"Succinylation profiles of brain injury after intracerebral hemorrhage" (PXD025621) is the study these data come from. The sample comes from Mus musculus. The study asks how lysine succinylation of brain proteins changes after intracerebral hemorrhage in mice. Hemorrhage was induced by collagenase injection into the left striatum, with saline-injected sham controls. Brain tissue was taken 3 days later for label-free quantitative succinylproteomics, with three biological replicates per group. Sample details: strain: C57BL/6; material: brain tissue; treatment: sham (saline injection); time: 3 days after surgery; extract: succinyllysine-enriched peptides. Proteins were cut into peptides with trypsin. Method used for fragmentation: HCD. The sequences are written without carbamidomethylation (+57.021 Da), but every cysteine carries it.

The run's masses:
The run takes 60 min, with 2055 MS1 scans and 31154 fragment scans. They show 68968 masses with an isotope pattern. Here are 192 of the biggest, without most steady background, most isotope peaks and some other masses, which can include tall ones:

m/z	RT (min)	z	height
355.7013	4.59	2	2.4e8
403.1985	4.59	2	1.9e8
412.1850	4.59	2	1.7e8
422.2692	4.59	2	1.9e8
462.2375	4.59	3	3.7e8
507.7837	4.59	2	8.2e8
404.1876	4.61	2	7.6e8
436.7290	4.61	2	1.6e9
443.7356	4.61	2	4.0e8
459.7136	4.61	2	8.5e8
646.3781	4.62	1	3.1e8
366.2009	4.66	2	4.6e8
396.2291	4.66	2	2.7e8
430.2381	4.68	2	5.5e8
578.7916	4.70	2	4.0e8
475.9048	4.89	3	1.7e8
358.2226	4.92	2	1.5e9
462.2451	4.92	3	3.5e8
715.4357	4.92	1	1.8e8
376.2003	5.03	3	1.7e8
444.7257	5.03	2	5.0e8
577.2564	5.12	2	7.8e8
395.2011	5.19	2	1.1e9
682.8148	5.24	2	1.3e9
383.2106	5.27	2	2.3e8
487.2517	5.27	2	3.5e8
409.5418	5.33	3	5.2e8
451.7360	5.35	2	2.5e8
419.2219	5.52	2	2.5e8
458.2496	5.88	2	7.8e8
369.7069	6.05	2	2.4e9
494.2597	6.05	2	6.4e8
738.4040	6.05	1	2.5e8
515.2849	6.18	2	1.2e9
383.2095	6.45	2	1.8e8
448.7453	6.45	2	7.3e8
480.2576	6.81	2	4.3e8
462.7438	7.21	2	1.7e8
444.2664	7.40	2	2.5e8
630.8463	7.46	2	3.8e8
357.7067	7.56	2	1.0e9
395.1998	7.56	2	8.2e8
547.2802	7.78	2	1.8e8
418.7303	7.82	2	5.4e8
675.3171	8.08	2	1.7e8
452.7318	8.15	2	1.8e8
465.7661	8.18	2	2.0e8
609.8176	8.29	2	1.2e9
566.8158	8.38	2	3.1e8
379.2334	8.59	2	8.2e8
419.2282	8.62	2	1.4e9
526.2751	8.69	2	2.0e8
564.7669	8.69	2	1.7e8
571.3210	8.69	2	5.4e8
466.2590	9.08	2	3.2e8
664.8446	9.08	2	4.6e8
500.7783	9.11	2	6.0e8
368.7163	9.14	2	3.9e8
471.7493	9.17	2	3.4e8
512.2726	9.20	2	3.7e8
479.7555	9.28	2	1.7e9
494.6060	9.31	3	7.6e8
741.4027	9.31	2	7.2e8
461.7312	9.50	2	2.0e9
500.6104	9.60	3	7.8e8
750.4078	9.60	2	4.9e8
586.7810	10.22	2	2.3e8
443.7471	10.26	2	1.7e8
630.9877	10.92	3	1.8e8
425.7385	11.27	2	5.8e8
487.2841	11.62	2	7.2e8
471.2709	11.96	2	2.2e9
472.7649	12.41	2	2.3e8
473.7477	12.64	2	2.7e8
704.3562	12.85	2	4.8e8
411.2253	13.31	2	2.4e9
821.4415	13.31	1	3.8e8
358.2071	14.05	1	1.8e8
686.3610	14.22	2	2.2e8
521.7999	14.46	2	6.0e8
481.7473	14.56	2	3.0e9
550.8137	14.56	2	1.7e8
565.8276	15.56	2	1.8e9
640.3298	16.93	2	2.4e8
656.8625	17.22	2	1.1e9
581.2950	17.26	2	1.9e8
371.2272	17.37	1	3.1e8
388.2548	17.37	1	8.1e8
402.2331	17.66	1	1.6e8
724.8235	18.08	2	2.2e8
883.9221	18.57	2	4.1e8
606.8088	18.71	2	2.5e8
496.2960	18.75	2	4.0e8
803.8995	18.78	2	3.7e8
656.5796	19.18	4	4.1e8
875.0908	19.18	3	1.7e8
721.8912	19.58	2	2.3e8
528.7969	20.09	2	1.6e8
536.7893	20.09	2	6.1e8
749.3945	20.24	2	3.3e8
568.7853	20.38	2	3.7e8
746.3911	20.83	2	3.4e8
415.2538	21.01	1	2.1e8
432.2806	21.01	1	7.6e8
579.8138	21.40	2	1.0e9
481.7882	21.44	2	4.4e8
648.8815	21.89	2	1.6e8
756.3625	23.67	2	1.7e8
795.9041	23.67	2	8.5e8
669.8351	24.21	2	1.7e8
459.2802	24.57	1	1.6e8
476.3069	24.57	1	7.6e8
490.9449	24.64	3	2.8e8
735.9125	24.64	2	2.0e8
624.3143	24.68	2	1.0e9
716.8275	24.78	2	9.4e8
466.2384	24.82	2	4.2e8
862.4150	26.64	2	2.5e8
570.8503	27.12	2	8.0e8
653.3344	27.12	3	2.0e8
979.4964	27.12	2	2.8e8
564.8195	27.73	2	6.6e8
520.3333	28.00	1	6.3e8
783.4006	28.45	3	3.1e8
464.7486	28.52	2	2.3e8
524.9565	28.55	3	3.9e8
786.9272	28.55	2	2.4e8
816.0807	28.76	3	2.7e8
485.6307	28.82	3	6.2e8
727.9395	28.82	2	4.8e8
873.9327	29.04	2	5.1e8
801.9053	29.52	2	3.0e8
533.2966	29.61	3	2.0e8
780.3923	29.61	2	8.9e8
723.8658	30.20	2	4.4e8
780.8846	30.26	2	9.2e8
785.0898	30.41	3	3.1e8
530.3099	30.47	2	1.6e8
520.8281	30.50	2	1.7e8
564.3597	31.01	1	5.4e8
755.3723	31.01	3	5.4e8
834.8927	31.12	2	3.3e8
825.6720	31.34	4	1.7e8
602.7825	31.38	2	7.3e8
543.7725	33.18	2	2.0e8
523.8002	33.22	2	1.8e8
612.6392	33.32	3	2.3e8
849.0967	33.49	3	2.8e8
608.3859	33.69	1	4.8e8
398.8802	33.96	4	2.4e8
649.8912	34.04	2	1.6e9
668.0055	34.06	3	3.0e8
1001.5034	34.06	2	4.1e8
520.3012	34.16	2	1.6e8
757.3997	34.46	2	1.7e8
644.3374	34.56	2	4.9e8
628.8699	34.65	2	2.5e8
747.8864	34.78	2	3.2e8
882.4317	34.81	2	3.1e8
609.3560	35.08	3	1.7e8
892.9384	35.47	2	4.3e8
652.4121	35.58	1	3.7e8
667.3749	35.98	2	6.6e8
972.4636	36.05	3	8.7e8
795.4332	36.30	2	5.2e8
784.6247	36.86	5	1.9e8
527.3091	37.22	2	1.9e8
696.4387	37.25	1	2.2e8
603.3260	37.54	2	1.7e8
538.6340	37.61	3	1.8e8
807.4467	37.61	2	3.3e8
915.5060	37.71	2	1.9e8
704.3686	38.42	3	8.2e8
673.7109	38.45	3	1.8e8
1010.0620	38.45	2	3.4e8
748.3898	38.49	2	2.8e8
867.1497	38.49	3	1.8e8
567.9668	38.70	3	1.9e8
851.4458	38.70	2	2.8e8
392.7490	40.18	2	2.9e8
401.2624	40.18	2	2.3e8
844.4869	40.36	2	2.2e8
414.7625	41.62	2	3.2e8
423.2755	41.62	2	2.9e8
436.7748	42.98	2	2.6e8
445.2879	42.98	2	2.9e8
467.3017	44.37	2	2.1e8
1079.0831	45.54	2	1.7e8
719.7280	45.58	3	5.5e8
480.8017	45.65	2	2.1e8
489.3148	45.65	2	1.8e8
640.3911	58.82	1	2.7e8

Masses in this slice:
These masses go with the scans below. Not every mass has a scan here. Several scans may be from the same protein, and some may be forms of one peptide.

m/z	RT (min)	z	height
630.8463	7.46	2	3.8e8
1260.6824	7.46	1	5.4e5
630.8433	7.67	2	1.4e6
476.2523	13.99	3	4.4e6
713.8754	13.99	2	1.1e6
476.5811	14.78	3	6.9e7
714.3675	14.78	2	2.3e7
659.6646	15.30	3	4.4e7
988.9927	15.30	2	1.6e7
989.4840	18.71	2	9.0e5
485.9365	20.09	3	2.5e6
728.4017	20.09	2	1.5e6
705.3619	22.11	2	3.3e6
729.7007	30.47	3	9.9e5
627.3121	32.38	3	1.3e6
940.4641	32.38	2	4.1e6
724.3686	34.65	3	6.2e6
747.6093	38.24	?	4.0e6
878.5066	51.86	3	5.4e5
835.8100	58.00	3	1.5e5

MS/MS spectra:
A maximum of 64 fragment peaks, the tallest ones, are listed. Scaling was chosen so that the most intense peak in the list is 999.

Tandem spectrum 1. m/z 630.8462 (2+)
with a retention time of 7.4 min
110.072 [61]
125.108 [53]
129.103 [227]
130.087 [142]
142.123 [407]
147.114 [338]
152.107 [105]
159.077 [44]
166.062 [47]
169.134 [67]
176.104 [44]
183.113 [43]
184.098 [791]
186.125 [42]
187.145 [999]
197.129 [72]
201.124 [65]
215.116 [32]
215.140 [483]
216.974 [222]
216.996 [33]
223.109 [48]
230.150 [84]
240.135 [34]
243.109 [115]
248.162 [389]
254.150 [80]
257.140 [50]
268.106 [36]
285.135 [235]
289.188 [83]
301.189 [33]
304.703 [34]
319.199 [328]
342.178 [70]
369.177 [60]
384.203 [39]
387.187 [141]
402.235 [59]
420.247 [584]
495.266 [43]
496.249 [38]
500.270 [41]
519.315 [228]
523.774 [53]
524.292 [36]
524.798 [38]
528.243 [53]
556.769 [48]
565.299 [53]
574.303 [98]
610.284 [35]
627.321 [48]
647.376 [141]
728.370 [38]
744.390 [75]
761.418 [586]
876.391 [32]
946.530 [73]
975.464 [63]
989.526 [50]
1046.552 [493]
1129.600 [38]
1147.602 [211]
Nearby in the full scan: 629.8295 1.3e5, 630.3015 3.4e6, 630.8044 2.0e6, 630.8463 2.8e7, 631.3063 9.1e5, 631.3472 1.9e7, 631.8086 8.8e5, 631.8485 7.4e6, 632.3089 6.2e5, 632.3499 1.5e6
Annotation:
129.10,y1-H2O
130.09,y1-NH3
147.11,y1
159.08,int. TG
183.11,int. VT-H2O
187.15,a2
197.13,b2-H2O
201.12,int. VT
215.12,int. NQ-CO
215.14,b2
230.15,y2-H2O
243.11,int. NQ
248.16,y2
254.15,b3-H2O
301.19,y3-H2O
319.20,y3
342.18,int. NQV
369.18,int. TGK[+100.0160]-H2O
387.19,int. TGK[+100.0160]
402.24,y4-H2O
420.25,y4
495.27,y8^2
500.27,b4
519.32,y5
523.77,y9^2
528.24,int. GK[+100.0160]NQ
565.30,y10-H2O^2
574.30,y10^2
647.38,y6
744.39,y7-NH3
761.42,y7
989.53,y8
1046.55,y9
1147.60,y10
Top candidate: ITGK[+100.0160]NQVTATK (0.99)

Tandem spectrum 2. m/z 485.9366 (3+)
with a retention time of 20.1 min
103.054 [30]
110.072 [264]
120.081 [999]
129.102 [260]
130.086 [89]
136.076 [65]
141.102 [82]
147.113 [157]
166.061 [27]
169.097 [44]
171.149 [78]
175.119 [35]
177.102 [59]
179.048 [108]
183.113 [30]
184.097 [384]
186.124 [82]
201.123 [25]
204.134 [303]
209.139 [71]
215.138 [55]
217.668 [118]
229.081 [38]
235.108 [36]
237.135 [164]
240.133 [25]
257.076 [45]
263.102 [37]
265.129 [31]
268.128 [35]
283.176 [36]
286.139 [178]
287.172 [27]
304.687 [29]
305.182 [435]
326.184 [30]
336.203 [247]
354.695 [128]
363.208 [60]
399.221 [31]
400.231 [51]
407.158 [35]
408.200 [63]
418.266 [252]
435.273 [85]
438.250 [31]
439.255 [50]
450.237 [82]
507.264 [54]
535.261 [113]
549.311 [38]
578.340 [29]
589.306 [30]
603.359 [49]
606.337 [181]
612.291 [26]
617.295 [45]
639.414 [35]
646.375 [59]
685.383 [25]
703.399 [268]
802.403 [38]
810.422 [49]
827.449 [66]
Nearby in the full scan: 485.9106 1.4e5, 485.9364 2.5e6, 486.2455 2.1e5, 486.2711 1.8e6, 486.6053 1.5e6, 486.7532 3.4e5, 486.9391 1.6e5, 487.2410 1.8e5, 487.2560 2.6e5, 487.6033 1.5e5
Annotation:
110.07,Imm-H
120.08,Imm-F
129.10,y1-H2O
130.09,y1-NH3
147.11,y1
171.15,a2
186.12,y2-H2O
201.12,y4-NH3^2
204.13,y2
209.14,int. VH-CO
215.14,int. IT
237.14,int. VH
286.14,int. GK[+100.0160]
287.17,y3-H2O
305.18,y3
336.20,b3
399.22,int. GK[+100.0160]I
408.20,int. HVNG
418.27,y4
435.27,b4
549.31,b5
578.34,a6
589.31,b6-NH3
606.34,b6
646.38,y5
685.38,y6-H2O
703.40,y6
810.42,b8
Top candidate: VVHVNGFGK[+100.0160]ITGK (0.99)

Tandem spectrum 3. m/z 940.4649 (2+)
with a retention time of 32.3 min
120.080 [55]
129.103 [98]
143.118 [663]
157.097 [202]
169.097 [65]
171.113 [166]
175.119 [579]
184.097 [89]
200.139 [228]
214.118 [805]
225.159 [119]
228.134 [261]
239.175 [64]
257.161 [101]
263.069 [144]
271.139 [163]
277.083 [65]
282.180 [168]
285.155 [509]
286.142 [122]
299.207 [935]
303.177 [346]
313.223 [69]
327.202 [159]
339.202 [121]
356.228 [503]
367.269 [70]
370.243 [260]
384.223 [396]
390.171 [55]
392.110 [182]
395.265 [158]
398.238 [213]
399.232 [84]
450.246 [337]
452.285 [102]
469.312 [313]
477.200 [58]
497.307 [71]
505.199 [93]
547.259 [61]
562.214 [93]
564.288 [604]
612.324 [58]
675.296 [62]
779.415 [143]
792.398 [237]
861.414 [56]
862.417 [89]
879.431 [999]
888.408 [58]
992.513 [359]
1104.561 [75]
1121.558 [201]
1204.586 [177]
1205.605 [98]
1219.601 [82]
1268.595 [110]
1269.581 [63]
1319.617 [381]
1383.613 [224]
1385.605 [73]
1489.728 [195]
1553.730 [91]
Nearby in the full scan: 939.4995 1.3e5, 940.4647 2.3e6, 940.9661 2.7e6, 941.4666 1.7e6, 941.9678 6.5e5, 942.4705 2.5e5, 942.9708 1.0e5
Annotation:
120.08,Imm-F
129.10,a2
143.12,int. GI-CO
157.10,b2
171.11,int. GI
175.12,y1
214.12,b3
228.13,int. GGI
263.07,int. DM[+15.9949]
277.08,int. M[+15.9949]E
285.16,int. GGIG
286.14,int. GID
299.21,a4
303.18,y2
327.20,b4
356.23,a5
384.22,b5
390.17,int. M[+15.9949]EI
392.11,int. DM[+15.9949]E
450.25,y3
469.31,a6
477.20,int. M[+15.9949]EIS
497.31,b6
505.20,int. IDM[+15.9949]E
547.26,y4-NH3
564.29,y4
792.40,y5
861.41,y6-H2O
862.42,y14^2
879.43,y6
888.41,b9
992.51,y7
1121.56,y8
1204.59,y9-CH4SO
1268.60,y9
1319.62,y10-CH4SO
1383.61,y10
1489.73,y12-CH4SO
1553.73,y12
Top candidate: VGGIGIDM[+15.9949]EISK[+100.0160]NFQR (0.90)

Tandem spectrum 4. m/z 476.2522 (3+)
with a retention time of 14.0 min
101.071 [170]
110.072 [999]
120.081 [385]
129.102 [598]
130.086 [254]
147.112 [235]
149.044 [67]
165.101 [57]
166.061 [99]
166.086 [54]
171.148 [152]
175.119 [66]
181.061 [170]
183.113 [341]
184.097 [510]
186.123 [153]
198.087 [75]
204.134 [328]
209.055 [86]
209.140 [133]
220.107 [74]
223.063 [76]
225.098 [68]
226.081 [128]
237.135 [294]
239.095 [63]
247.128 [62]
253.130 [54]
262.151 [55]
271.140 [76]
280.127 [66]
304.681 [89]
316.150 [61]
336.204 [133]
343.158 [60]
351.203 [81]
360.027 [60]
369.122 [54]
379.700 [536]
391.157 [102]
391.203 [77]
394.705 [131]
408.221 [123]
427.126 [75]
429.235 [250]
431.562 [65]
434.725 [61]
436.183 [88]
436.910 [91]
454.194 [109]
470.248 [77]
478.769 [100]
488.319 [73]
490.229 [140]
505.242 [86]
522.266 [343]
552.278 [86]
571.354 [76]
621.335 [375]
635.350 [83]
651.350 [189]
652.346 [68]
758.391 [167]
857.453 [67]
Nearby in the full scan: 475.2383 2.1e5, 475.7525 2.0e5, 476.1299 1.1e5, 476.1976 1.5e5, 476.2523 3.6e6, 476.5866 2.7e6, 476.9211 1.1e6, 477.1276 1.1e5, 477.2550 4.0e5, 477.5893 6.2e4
Annotation:
101.07,a1
110.07,Imm-H
120.08,Imm-F
129.10,y1-H2O
130.09,y1-NH3
147.11,y1
186.12,y2-H2O
204.13,y2
209.14,int. VH-CO
225.10,b2-H2O
226.08,b2-NH3
237.14,int. VH
271.14,int. VNG
336.20,int. VVH
343.16,int. NK[+100.0160]
351.20,y3
379.70,y7^2
394.71,b6-H2O^2
408.22,y4
429.24,y8^2
454.19,b3-NH3
470.25,precursor-H2O^3
478.77,y9^2
505.24,y5-NH3
522.27,y5
552.28,b4-H2O
621.34,y6
651.35,b5-H2O
758.39,y7
857.45,y8
Top candidate: QNK[+100.0160]VVHVNGFGK (0.99)

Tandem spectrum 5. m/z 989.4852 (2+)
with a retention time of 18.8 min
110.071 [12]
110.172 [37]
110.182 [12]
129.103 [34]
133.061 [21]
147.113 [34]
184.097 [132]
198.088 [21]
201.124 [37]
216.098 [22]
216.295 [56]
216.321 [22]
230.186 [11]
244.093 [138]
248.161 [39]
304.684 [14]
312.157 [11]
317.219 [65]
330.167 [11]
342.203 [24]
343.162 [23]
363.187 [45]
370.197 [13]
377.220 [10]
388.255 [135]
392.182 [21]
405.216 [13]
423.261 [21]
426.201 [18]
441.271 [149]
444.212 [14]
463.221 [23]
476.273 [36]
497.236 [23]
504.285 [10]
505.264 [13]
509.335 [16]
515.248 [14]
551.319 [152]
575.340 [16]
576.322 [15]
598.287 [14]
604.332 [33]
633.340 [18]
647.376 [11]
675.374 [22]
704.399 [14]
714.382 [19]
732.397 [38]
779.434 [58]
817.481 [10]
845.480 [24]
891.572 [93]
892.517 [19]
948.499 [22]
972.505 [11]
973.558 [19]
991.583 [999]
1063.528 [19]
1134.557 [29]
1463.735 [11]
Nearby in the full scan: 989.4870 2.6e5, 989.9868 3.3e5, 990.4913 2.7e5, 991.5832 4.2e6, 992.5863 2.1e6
Annotation:
129.10,y1-H2O
147.11,y1
216.10,a2
244.09,b2
248.16,y2
343.16,b3
363.19,y3
426.20,b4-H2O
444.21,b4
476.27,y4
497.24,b5-H2O
515.25,b5
575.34,y5
598.29,b6-H2O
948.50,y9
1063.53,y10
1134.56,y11
1463.74,y13
Top candidate: N[+0.9840]QVTATK[+100.0160]ADGSTQVIDTK (0.35) or NQ[+0.9840]VTATK[+100.0160]ADGSTQVIDTK (0.05)

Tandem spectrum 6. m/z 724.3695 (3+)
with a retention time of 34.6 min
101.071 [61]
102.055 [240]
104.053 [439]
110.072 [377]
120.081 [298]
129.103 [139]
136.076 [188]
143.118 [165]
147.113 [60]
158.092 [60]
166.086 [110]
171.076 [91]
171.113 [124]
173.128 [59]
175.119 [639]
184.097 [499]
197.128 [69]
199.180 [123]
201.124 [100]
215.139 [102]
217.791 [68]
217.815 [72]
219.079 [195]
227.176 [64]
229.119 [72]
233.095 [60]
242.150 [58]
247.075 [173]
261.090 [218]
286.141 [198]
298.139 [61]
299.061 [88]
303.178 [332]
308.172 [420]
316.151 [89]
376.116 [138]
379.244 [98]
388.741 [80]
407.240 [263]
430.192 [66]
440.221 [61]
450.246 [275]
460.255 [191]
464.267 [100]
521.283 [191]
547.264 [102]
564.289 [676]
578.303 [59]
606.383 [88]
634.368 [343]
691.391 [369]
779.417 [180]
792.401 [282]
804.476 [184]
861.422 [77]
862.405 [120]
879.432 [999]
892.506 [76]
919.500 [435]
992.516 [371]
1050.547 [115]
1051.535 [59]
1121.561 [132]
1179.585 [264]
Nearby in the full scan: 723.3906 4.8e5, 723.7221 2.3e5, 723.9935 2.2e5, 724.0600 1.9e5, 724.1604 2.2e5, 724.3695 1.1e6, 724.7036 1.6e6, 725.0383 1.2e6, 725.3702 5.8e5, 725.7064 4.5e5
Against scan 3, this peptide measures about 291.17 Da heavier. The peaks in common include that scan's y1, y2, y3, y4, y5, y6, y7 and y8. Moved by the same mass: scan 3's b9 to 1179.59 (b12 here).
Annotation:
101.07,Imm-Q
102.06,Imm-E
104.05,Imm-M
110.07,Imm-H
120.08,Imm-F
143.12,a2
158.09,y1-NH3
171.11,b2
173.13,int. IS-CO
175.12,y1
201.12,int. IS
219.08,int. DM-CO
229.12,int. ID
233.10,int. ME-CO
247.08,int. DM
261.09,int. ME
286.14,int. GID
298.14,int. SK[+100.0160]-H2O
303.18,y2
308.17,b3
316.15,int. SK[+100.0160]
376.12,int. DME
379.24,a4
407.24,b4
430.19,int. SK[+100.0160]N
440.22,y6^2
450.25,y3
460.26,b10^2
464.27,b5
521.28,b6
547.26,y4-NH3
564.29,y4
634.37,b7
691.39,b8
792.40,y5
804.48,b9
862.41,y6-NH3
879.43,y6
919.50,b10
992.52,y7
1050.55,b11
1121.56,y8
1179.59,b12
Top candidate: LGHVGGIGIDMEISK[+100.0160]NFQR (0.90)

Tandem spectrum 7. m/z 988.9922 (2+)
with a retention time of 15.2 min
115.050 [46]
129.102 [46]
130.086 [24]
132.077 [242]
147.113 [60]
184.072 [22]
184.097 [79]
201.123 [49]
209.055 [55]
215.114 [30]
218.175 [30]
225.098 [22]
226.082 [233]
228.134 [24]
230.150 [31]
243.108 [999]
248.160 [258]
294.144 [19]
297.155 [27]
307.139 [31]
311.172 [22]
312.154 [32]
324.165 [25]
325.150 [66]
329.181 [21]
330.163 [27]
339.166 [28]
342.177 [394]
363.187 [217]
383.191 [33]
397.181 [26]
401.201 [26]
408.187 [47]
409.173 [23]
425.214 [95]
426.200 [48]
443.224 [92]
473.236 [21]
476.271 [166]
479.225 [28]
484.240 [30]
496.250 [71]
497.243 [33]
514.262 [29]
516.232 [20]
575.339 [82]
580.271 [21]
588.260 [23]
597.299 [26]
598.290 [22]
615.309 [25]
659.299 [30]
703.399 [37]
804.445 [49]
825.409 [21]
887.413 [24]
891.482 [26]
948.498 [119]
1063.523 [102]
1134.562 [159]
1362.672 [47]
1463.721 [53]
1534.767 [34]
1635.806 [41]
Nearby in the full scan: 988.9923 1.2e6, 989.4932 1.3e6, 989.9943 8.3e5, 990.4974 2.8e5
Annotation:
129.10,y1-H2O
130.09,y1-NH3
147.11,y1
201.12,int. VT
215.11,a2
225.10,b2-H2O
226.08,b2-NH3
228.13,int. QV
230.15,y2-H2O
243.11,b2
248.16,y2
311.17,int. QVT-H2O
312.15,int. TK[+100.0160]-H2O
324.17,b3-H2O
325.15,b3-NH3
329.18,int. QVT
330.16,int. TK[+100.0160]
342.18,b3
363.19,y3
383.19,int. ATK[+100.0160]-H2O
401.20,int. ATK[+100.0160]
425.21,b4-H2O
426.20,b4-NH3
443.22,b4
476.27,y4
496.25,b5-H2O
514.26,b5
516.23,int. TK[+100.0160]AD
575.34,y5
597.30,b6-H2O
615.31,b6
703.40,y6
804.45,y7
825.41,b7-H2O
891.48,y8
948.50,y9
1063.52,y10
1134.56,y11
1362.67,y12
1463.72,y13
1534.77,y14
1635.81,y15
Top candidate: NQVTATK[+100.0160]ADGSTQVIDTK (0.99)

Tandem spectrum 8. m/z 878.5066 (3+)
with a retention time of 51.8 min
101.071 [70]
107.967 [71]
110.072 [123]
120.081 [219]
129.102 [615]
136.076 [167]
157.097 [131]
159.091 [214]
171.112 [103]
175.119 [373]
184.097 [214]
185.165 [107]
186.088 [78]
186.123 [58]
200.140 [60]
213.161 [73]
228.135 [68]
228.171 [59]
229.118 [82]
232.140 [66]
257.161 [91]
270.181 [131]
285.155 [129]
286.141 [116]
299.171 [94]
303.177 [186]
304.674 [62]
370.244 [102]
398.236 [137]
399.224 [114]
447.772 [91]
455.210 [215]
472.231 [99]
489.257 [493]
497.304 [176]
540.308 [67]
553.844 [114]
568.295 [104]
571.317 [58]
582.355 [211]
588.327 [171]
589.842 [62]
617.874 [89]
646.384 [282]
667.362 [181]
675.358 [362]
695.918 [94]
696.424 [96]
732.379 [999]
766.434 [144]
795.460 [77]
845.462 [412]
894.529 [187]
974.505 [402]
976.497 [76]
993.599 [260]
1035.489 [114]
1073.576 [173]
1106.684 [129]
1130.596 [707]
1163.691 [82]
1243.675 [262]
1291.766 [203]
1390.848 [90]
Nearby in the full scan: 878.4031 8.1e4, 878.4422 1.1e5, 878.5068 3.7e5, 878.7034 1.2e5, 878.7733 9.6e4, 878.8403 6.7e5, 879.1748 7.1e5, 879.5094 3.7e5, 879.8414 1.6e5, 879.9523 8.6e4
Annotation:
101.07,Imm-Q
129.10,int. GV-CO
157.10,int. GV
159.09,Imm-W
171.11,int. IG
175.12,y1
185.17,int. LV-CO
186.09,int. GAG
213.16,int. LV
228.14,int. AGV
228.17,b2
229.12,int. VE
270.18,int. VIG
285.16,int. GAGV
286.14,int. GVE
299.17,int. IGAG
303.18,y2
398.24,b6^2
399.22,int. IGVE
447.77,b7^2
472.23,y3-NH3
489.26,y3
497.30,b8^2
553.84,b9^2
568.30,int. PEK[+100.0160]L
582.36,b10^2
588.33,y4
617.87,b11^2
646.38,b12^2
667.36,int. PEK[+100.0160]LV
675.36,y5
695.92,b13^2
696.42,b13^2 M+1
732.38,y6
766.43,int. PEK[+100.0160]LVV
795.46,b6
845.46,y7
894.53,b7
974.51,y8
993.60,b8
1073.58,y9
1106.68,b9
1130.60,y10
1243.68,y11
1291.77,b12
Top candidate: KVPEK[+100.0160]LVVIGAGVIGVELGSVWQR (0.98)

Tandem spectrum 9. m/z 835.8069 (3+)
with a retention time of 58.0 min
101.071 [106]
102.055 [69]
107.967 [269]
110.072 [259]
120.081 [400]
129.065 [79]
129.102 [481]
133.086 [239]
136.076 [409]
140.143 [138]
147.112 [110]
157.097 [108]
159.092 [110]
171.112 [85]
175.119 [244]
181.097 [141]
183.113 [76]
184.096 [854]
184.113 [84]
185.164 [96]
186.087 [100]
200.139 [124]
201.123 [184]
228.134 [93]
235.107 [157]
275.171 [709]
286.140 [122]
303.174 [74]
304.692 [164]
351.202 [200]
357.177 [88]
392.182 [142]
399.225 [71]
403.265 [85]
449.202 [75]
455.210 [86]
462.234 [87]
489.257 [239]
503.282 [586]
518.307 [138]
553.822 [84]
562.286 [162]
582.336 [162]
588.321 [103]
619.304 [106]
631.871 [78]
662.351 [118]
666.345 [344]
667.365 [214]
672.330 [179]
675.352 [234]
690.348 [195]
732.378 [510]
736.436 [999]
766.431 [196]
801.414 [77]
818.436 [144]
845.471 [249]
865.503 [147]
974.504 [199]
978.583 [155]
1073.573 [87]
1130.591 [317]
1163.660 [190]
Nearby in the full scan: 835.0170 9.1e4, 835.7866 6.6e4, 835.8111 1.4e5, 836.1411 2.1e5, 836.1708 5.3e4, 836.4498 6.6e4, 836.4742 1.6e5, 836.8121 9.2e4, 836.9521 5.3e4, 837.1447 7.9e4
Relative to scan 8, this peptide measures about 128.10 Da lighter. Shared peaks include that scan's y3, y4, y5, y6, y7, y8, y9 and y10. Shifted by that mass, divided by the ion's charge: scan 8's b6 to 667.37 (b5 here), b7 to 766.43 (b6 here), b8 to 865.50 (b7 here), b9 to 978.58 (b8 here), b10^2 to 518.31 (b9^2 here).
Annotation:
101.07,Imm-Q
102.06,Imm-E
159.09,Imm-W
175.12,y1
186.09,int. GAG
228.13,int. AGV
286.14,int. GVE
303.17,y2
399.23,int. IGVE
455.21,int. PEK[+100.0160]
489.26,y3
518.31,b9^2
553.82,b10^2
582.34,b11^2
588.32,y4
631.87,b12^2
667.37,b5
675.35,y5
732.38,y6
766.43,b6
845.47,y7
865.50,b7
974.50,y8
978.58,b8
1073.57,y9
1130.59,y10
1163.66,b11
Top candidate: VPEK[+100.0160]LVVIGAGVIGVELGSVWQR (0.99)

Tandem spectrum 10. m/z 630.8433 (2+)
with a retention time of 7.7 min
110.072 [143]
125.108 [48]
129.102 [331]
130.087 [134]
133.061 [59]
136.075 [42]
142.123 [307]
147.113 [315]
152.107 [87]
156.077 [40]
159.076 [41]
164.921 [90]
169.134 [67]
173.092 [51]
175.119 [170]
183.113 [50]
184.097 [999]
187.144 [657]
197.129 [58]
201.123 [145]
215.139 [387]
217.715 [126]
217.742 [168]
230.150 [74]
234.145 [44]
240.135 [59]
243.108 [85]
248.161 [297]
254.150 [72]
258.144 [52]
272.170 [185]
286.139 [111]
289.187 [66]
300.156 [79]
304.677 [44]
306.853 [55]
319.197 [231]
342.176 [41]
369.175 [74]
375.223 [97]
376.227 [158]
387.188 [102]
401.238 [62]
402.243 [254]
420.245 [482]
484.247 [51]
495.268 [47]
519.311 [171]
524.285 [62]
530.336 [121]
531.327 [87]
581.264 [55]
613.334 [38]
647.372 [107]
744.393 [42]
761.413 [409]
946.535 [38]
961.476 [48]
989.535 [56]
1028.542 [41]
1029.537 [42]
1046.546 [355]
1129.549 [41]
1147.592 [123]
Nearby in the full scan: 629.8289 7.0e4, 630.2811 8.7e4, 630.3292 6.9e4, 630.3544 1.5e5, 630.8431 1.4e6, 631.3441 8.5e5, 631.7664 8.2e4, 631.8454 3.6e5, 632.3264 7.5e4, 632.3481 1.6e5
Same precursor as scan 1 and at about the same time. Shared peaks include that scan's y4, y5, y6, y7, y8, y8^2, y9 and y10.
Annotation:
129.10,y1-H2O
130.09,y1-NH3
147.11,y1
159.08,int. TG
173.09,int. TA
183.11,int. VT-H2O
187.14,a2
197.13,b2-H2O
201.12,int. VT
215.14,b2
230.15,y2-H2O
243.11,int. NQ
248.16,y2
254.15,b3-H2O
258.14,int. GK[+100.0160]-CO
286.14,int. GK[+100.0160]
319.20,y3
342.18,int. NQV
369.18,int. TGK[+100.0160]-H2O
387.19,int. TGK[+100.0160]
420.25,y4
495.27,y8^2
519.31,y5
647.37,y6
744.39,y7-NH3
761.41,y7
989.54,y8
1028.54,y9-H2O
1029.54,y9-H2O M+1
1046.55,y9
1147.59,y10
Top candidate: ITGK[+100.0160]NQVTATK (0.99)

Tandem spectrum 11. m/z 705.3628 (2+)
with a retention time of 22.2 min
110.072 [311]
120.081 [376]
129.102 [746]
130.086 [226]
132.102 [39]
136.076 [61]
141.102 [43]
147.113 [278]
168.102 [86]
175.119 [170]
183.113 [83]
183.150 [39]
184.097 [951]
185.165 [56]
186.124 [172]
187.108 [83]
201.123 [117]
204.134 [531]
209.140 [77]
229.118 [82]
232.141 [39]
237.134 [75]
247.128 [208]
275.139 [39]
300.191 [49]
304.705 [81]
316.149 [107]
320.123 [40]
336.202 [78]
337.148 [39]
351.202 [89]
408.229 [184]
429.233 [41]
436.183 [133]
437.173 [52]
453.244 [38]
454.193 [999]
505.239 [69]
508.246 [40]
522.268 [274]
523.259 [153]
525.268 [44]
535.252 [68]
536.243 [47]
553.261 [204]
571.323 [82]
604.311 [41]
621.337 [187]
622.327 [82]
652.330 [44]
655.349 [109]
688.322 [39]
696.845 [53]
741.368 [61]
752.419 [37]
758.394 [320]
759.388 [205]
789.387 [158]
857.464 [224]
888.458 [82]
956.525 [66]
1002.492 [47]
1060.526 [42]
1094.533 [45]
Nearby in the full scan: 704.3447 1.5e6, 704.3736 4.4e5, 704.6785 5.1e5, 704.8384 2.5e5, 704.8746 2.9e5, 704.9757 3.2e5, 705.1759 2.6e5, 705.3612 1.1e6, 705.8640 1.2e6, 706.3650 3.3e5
Compared with scan 4, the neutral mass is about 17.02 Da lighter. Shared peaks include scan 4's y2, y3, y4, y5, y6, y7, y8 and y8^2.
Annotation:
110.07,Imm-H
120.08,Imm-F
129.10,y1-H2O
130.09,y1-NH3
147.11,y1
186.12,y2-H2O
187.11,y2-NH3
204.13,y2
209.14,int. VH-CO
237.13,int. VH
336.20,int. VVH
351.20,y3
408.23,y4
429.23,y8^2
436.18,b3-H2O
454.19,b3
505.24,y5-NH3
522.27,y5
525.27,a4
535.25,b4-H2O
553.26,b4
604.31,y6-NH3
621.34,y6
652.33,b5
696.85,precursor-NH3^2
741.37,y7-NH3
758.39,y7
789.39,b6
857.46,y8
888.46,b7
956.53,y9
1002.49,b8
Top candidate: [-17.0265]-QNK[+100.0160]VVHVNGFGK (0.99)

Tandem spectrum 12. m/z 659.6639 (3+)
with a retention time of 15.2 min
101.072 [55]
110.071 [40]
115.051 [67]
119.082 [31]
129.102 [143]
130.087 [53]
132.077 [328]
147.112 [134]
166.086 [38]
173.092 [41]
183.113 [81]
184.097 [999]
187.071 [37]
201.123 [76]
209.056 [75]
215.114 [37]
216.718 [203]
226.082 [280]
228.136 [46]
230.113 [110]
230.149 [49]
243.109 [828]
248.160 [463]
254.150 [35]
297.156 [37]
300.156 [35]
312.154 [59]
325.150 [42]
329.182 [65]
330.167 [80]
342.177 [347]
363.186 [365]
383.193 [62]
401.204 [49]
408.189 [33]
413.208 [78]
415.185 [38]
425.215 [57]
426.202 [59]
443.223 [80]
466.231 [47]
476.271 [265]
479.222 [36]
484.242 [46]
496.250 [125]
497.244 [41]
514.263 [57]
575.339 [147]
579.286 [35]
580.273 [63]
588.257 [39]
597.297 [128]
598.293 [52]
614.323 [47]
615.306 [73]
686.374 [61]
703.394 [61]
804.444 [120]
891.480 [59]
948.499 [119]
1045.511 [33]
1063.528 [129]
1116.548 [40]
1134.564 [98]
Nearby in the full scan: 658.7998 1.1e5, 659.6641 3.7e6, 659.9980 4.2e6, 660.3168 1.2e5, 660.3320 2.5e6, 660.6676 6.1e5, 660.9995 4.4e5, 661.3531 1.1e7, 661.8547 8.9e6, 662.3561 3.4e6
Same neutral mass as scan 7, at another charge and at about the same time. Shared peaks include scan 7's y4, y5, y6, y7, y8, y9, y10 and y11.
Annotation:
101.07,Imm-Q
129.10,y1-H2O
130.09,y1-NH3
147.11,y1
173.09,y3-H2O^2
183.11,int. VT-H2O
187.07,int. AD
201.12,int. VT
215.11,a2
226.08,b2-NH3
228.14,int. QV
230.11,int. TQ
230.15,y2-H2O
243.11,b2
248.16,y2
300.16,int. K[+100.0160]A
312.15,int. TK[+100.0160]-H2O
325.15,b3-NH3
329.18,int. QVT
330.17,int. TK[+100.0160]
342.18,b3
363.19,y3
383.19,int. ATK[+100.0160]-H2O
401.20,int. ATK[+100.0160]
413.21,b7-H2O^2
415.19,int. K[+100.0160]AD
425.22,b4-H2O
426.20,b4-NH3
443.22,b4
476.27,y4
496.25,b5-H2O
514.26,b5
575.34,y5
597.30,b6-H2O
615.31,b6
686.37,y6-NH3
703.39,y6
804.44,y7
891.48,y8
948.50,y9
1045.51,y10-H2O
1063.53,y10
1116.55,y11-H2O
1134.56,y11
Top candidate: NQVTATK[+100.0160]ADGSTQVIDTK (0.99)

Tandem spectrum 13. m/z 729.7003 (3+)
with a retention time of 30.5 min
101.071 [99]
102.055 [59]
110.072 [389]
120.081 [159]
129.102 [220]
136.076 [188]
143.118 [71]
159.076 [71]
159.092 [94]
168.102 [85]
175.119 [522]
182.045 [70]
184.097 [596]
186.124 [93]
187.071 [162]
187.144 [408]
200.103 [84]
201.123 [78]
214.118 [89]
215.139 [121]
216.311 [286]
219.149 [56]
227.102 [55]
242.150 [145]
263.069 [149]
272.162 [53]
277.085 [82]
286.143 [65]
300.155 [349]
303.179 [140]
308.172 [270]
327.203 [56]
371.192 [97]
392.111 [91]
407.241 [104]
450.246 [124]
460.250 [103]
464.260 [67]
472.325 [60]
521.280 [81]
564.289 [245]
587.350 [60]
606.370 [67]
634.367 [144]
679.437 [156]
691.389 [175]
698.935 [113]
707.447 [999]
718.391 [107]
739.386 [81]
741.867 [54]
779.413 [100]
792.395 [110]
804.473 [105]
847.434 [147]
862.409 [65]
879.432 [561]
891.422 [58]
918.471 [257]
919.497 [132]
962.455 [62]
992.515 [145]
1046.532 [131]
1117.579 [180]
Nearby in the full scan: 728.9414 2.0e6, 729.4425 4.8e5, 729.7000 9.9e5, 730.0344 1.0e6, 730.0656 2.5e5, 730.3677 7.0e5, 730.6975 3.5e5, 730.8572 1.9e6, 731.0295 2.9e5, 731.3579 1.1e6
Relative to scan 6, the neutral mass is about 15.99 Da heavier. The peaks in common include that scan's b10^2, y1, y2, y3, y4, y5, y6 and y7.
Annotation:
101.07,Imm-Q
102.06,Imm-E
110.07,Imm-H
120.08,Imm-F
143.12,a2
175.12,y1
214.12,int. VGG
303.18,y2
308.17,b3
327.20,int. VGGI
392.11,int. DM[+15.9949]E
407.24,b4
450.25,y3
460.25,b10^2
464.26,b5
521.28,b6
564.29,y4
606.37,a7
634.37,b7
691.39,b8
792.40,y5
804.47,b9
879.43,y6
919.50,b10
992.52,y7
Top candidate: LGHVGGIGIDM[+15.9949]EISK[+100.0160]NFQR (0.90)

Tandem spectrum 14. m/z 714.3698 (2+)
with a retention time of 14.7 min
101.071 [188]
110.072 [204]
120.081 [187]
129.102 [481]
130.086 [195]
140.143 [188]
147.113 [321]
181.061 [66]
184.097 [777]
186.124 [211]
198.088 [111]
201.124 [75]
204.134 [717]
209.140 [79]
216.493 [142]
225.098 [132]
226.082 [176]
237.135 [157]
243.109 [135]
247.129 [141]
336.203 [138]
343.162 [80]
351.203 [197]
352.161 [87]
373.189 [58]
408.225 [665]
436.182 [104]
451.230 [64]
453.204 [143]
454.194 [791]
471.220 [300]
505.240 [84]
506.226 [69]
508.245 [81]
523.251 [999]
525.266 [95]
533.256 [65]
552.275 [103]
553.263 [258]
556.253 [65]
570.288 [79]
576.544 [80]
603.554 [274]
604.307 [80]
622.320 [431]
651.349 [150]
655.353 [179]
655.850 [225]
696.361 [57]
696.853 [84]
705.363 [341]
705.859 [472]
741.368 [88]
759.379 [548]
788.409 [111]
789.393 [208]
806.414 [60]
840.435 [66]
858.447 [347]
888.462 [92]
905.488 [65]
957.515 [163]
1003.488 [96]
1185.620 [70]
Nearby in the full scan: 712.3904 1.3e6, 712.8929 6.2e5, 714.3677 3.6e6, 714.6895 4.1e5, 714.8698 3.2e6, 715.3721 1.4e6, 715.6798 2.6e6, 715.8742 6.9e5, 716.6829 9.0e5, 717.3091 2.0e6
Compared with scan 4, this peptide measures about 0.99 Da heavier. The peaks in common include scan 4's y1, y2, y3 and y4. Shifted by that mass: scan 4's y5 to 523.25, y6 to 622.32, y7 to 759.38, y8 to 858.45.
Annotation:
101.07,a1
110.07,Imm-H
120.08,Imm-F
129.10,y1-H2O
130.09,y1-NH3
147.11,y1
186.12,y2-H2O
204.13,y2
209.14,int. VH-CO
225.10,b2-H2O
226.08,b2-NH3
237.14,int. VH
243.11,b2
336.20,int. VVH
343.16,int. NK[+100.0160]
351.20,y3
352.16,int. HVN[+0.9840]
408.23,y4
451.23,int. VHVN[+0.9840]
454.19,b3-NH3
471.22,b3
506.23,y5-NH3
523.25,y5
552.28,b4-H2O
553.26,b4-NH3
570.29,b4
622.32,y6
651.35,b5-H2O
705.36,precursor-H2O^2
705.86,precursor-NH3^2
759.38,y7
788.41,b6-H2O
789.39,b6-NH3
806.41,b6
858.45,y8
888.46,b7-NH3
905.49,b7
957.52,y9
1003.49,b8-NH3
1185.62,y10
Top candidate: QNK[+100.0160]VVHVN[+0.9840]GFGK (0.90)

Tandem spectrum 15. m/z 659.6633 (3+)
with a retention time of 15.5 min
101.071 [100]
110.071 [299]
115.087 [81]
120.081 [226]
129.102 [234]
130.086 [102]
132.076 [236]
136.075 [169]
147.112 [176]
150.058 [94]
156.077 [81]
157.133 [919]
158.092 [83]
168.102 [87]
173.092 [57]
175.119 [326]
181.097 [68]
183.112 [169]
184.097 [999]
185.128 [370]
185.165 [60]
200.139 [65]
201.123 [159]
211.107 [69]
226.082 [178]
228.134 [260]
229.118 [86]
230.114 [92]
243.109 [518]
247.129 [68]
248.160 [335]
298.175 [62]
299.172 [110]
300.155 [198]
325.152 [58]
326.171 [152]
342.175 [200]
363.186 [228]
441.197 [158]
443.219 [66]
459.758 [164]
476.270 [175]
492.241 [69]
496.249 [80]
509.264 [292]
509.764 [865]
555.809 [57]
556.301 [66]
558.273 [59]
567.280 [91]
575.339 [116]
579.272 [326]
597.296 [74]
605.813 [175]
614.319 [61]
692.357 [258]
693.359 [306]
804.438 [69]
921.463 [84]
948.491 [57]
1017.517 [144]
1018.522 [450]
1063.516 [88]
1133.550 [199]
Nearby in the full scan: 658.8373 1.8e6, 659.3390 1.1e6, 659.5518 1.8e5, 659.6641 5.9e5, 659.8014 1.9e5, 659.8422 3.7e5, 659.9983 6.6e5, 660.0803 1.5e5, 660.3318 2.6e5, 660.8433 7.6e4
Same neutral mass as scan 7, in a different charge state and at about the same time. Shared peaks include that scan's y1, y2, y3, y4, y5, y7, y9 and y10.
Annotation:
101.07,Imm-Q
129.10,y1-H2O
130.09,y1-NH3
147.11,y1
173.09,y3-H2O^2
226.08,b2-NH3
243.11,b2
248.16,y2
325.15,b3-NH3
342.18,b3
363.19,y3
443.22,b4
476.27,y4
496.25,b5-H2O
575.34,y5
597.30,b6-H2O
804.44,y7
948.49,y9
1063.52,y10
Top candidate: NQVTATK[+100.0160]ADGSTQVIDTK (0.99)

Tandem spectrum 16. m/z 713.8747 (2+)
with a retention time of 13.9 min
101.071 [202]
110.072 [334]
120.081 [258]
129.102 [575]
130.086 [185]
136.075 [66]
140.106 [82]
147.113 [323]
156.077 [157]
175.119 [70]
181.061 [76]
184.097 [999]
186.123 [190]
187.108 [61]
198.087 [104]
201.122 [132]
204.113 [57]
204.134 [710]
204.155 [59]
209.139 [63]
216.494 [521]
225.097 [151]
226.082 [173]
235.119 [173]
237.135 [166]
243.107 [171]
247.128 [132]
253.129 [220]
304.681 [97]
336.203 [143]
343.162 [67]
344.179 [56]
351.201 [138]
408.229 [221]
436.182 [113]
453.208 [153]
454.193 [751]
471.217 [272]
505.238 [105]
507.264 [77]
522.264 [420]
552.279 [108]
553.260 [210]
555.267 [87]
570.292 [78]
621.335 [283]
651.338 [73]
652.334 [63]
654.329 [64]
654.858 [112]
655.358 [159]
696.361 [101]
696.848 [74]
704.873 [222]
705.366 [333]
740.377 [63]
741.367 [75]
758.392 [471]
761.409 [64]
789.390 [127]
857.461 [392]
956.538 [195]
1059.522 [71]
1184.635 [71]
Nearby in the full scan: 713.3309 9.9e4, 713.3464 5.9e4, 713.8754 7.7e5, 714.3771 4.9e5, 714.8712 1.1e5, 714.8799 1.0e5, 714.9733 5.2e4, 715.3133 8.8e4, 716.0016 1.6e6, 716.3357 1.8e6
The same neutral mass as scan 4, in a different charge state and at about the same time. The peaks in common include that scan's y1, y2, y3, y4, y5, y6, y7 and y8.
Annotation:
101.07,a1
110.07,Imm-H
120.08,Imm-F
129.10,y1-H2O
130.09,y1-NH3
147.11,y1
186.12,y2-H2O
187.11,y2-NH3
204.13,y2
209.14,int. VH-CO
225.10,b2-H2O
226.08,b2-NH3
237.14,int. VH
243.11,b2
336.20,int. VVH
343.16,int. NK[+100.0160]
351.20,y3
408.23,y4
453.21,b3-H2O
454.19,b3-NH3
471.22,b3
505.24,y5-NH3
522.26,y5
552.28,b4-H2O
553.26,b4-NH3
570.29,b4
621.34,y6
651.34,b5-H2O
652.33,b5-NH3
704.87,precursor-H2O^2
705.37,precursor-NH3^2
741.37,y7-NH3
758.39,y7
789.39,b6-NH3
857.46,y8
956.54,y9
1059.52,b9-NH3
1184.64,y10
Top candidate: QNK[+100.0160]VVHVNGFGK (0.99)

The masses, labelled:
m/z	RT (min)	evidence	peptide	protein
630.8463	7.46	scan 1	ITGK[+100.0160]NQVTATK	Dld
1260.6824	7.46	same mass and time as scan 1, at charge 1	ITGK[+100.0160]NQVTATK	Dld
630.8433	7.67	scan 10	ITGK[+100.0160]NQVTATK	Dld
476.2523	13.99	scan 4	QNK[+100.0160]VVHVNGFGK	Dld
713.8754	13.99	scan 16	QNK[+100.0160]VVHVNGFGK	Dld
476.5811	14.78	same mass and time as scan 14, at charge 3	QNK[+100.0160]VVHVN[+0.9840]GFGK	Dld
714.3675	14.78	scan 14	QNK[+100.0160]VVHVN[+0.9840]GFGK	Dld
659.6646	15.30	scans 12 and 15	NQVTATK[+100.0160]ADGSTQVIDTK	Dld
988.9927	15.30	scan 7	NQVTATK[+100.0160]ADGSTQVIDTK	Dld
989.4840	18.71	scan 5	N[+0.9840]QVTATK[+100.0160]ADGSTQVIDTK (only a guess)	Dld, if the peptide is right
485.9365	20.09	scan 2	VVHVNGFGK[+100.0160]ITGK	Dld
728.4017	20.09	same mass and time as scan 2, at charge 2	VVHVNGFGK[+100.0160]ITGK	Dld
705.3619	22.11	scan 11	[-17.0265]-QNK[+100.0160]VVHVNGFGK	Dld
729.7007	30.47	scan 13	LGHVGGIGIDM[+15.9949]EISK[+100.0160]NFQR	Dld
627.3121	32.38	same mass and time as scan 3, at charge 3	VGGIGIDM[+15.9949]EISK[+100.0160]NFQR	Dld
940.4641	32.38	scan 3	VGGIGIDM[+15.9949]EISK[+100.0160]NFQR	Dld
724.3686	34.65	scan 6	LGHVGGIGIDMEISK[+100.0160]NFQR	Dld
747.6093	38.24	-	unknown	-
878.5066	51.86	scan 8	KVPEK[+100.0160]LVVIGAGVIGVELGSVWQR	Dld
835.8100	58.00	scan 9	VPEK[+100.0160]LVVIGAGVIGVELGSVWQR	Dld

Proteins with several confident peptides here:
- Scans 1, 2, 3, 4, 6, 7, 8, 9, 10, 11, 12, 13, 14, 15 and 16: 8 peptides of Dihydrolipoyl dehydrogenase, mitochondrial (Dld, O08749). These scans cover residues 144-177, 211-234 and 245-263 of its 509 residues. Scan 5 may belong here too.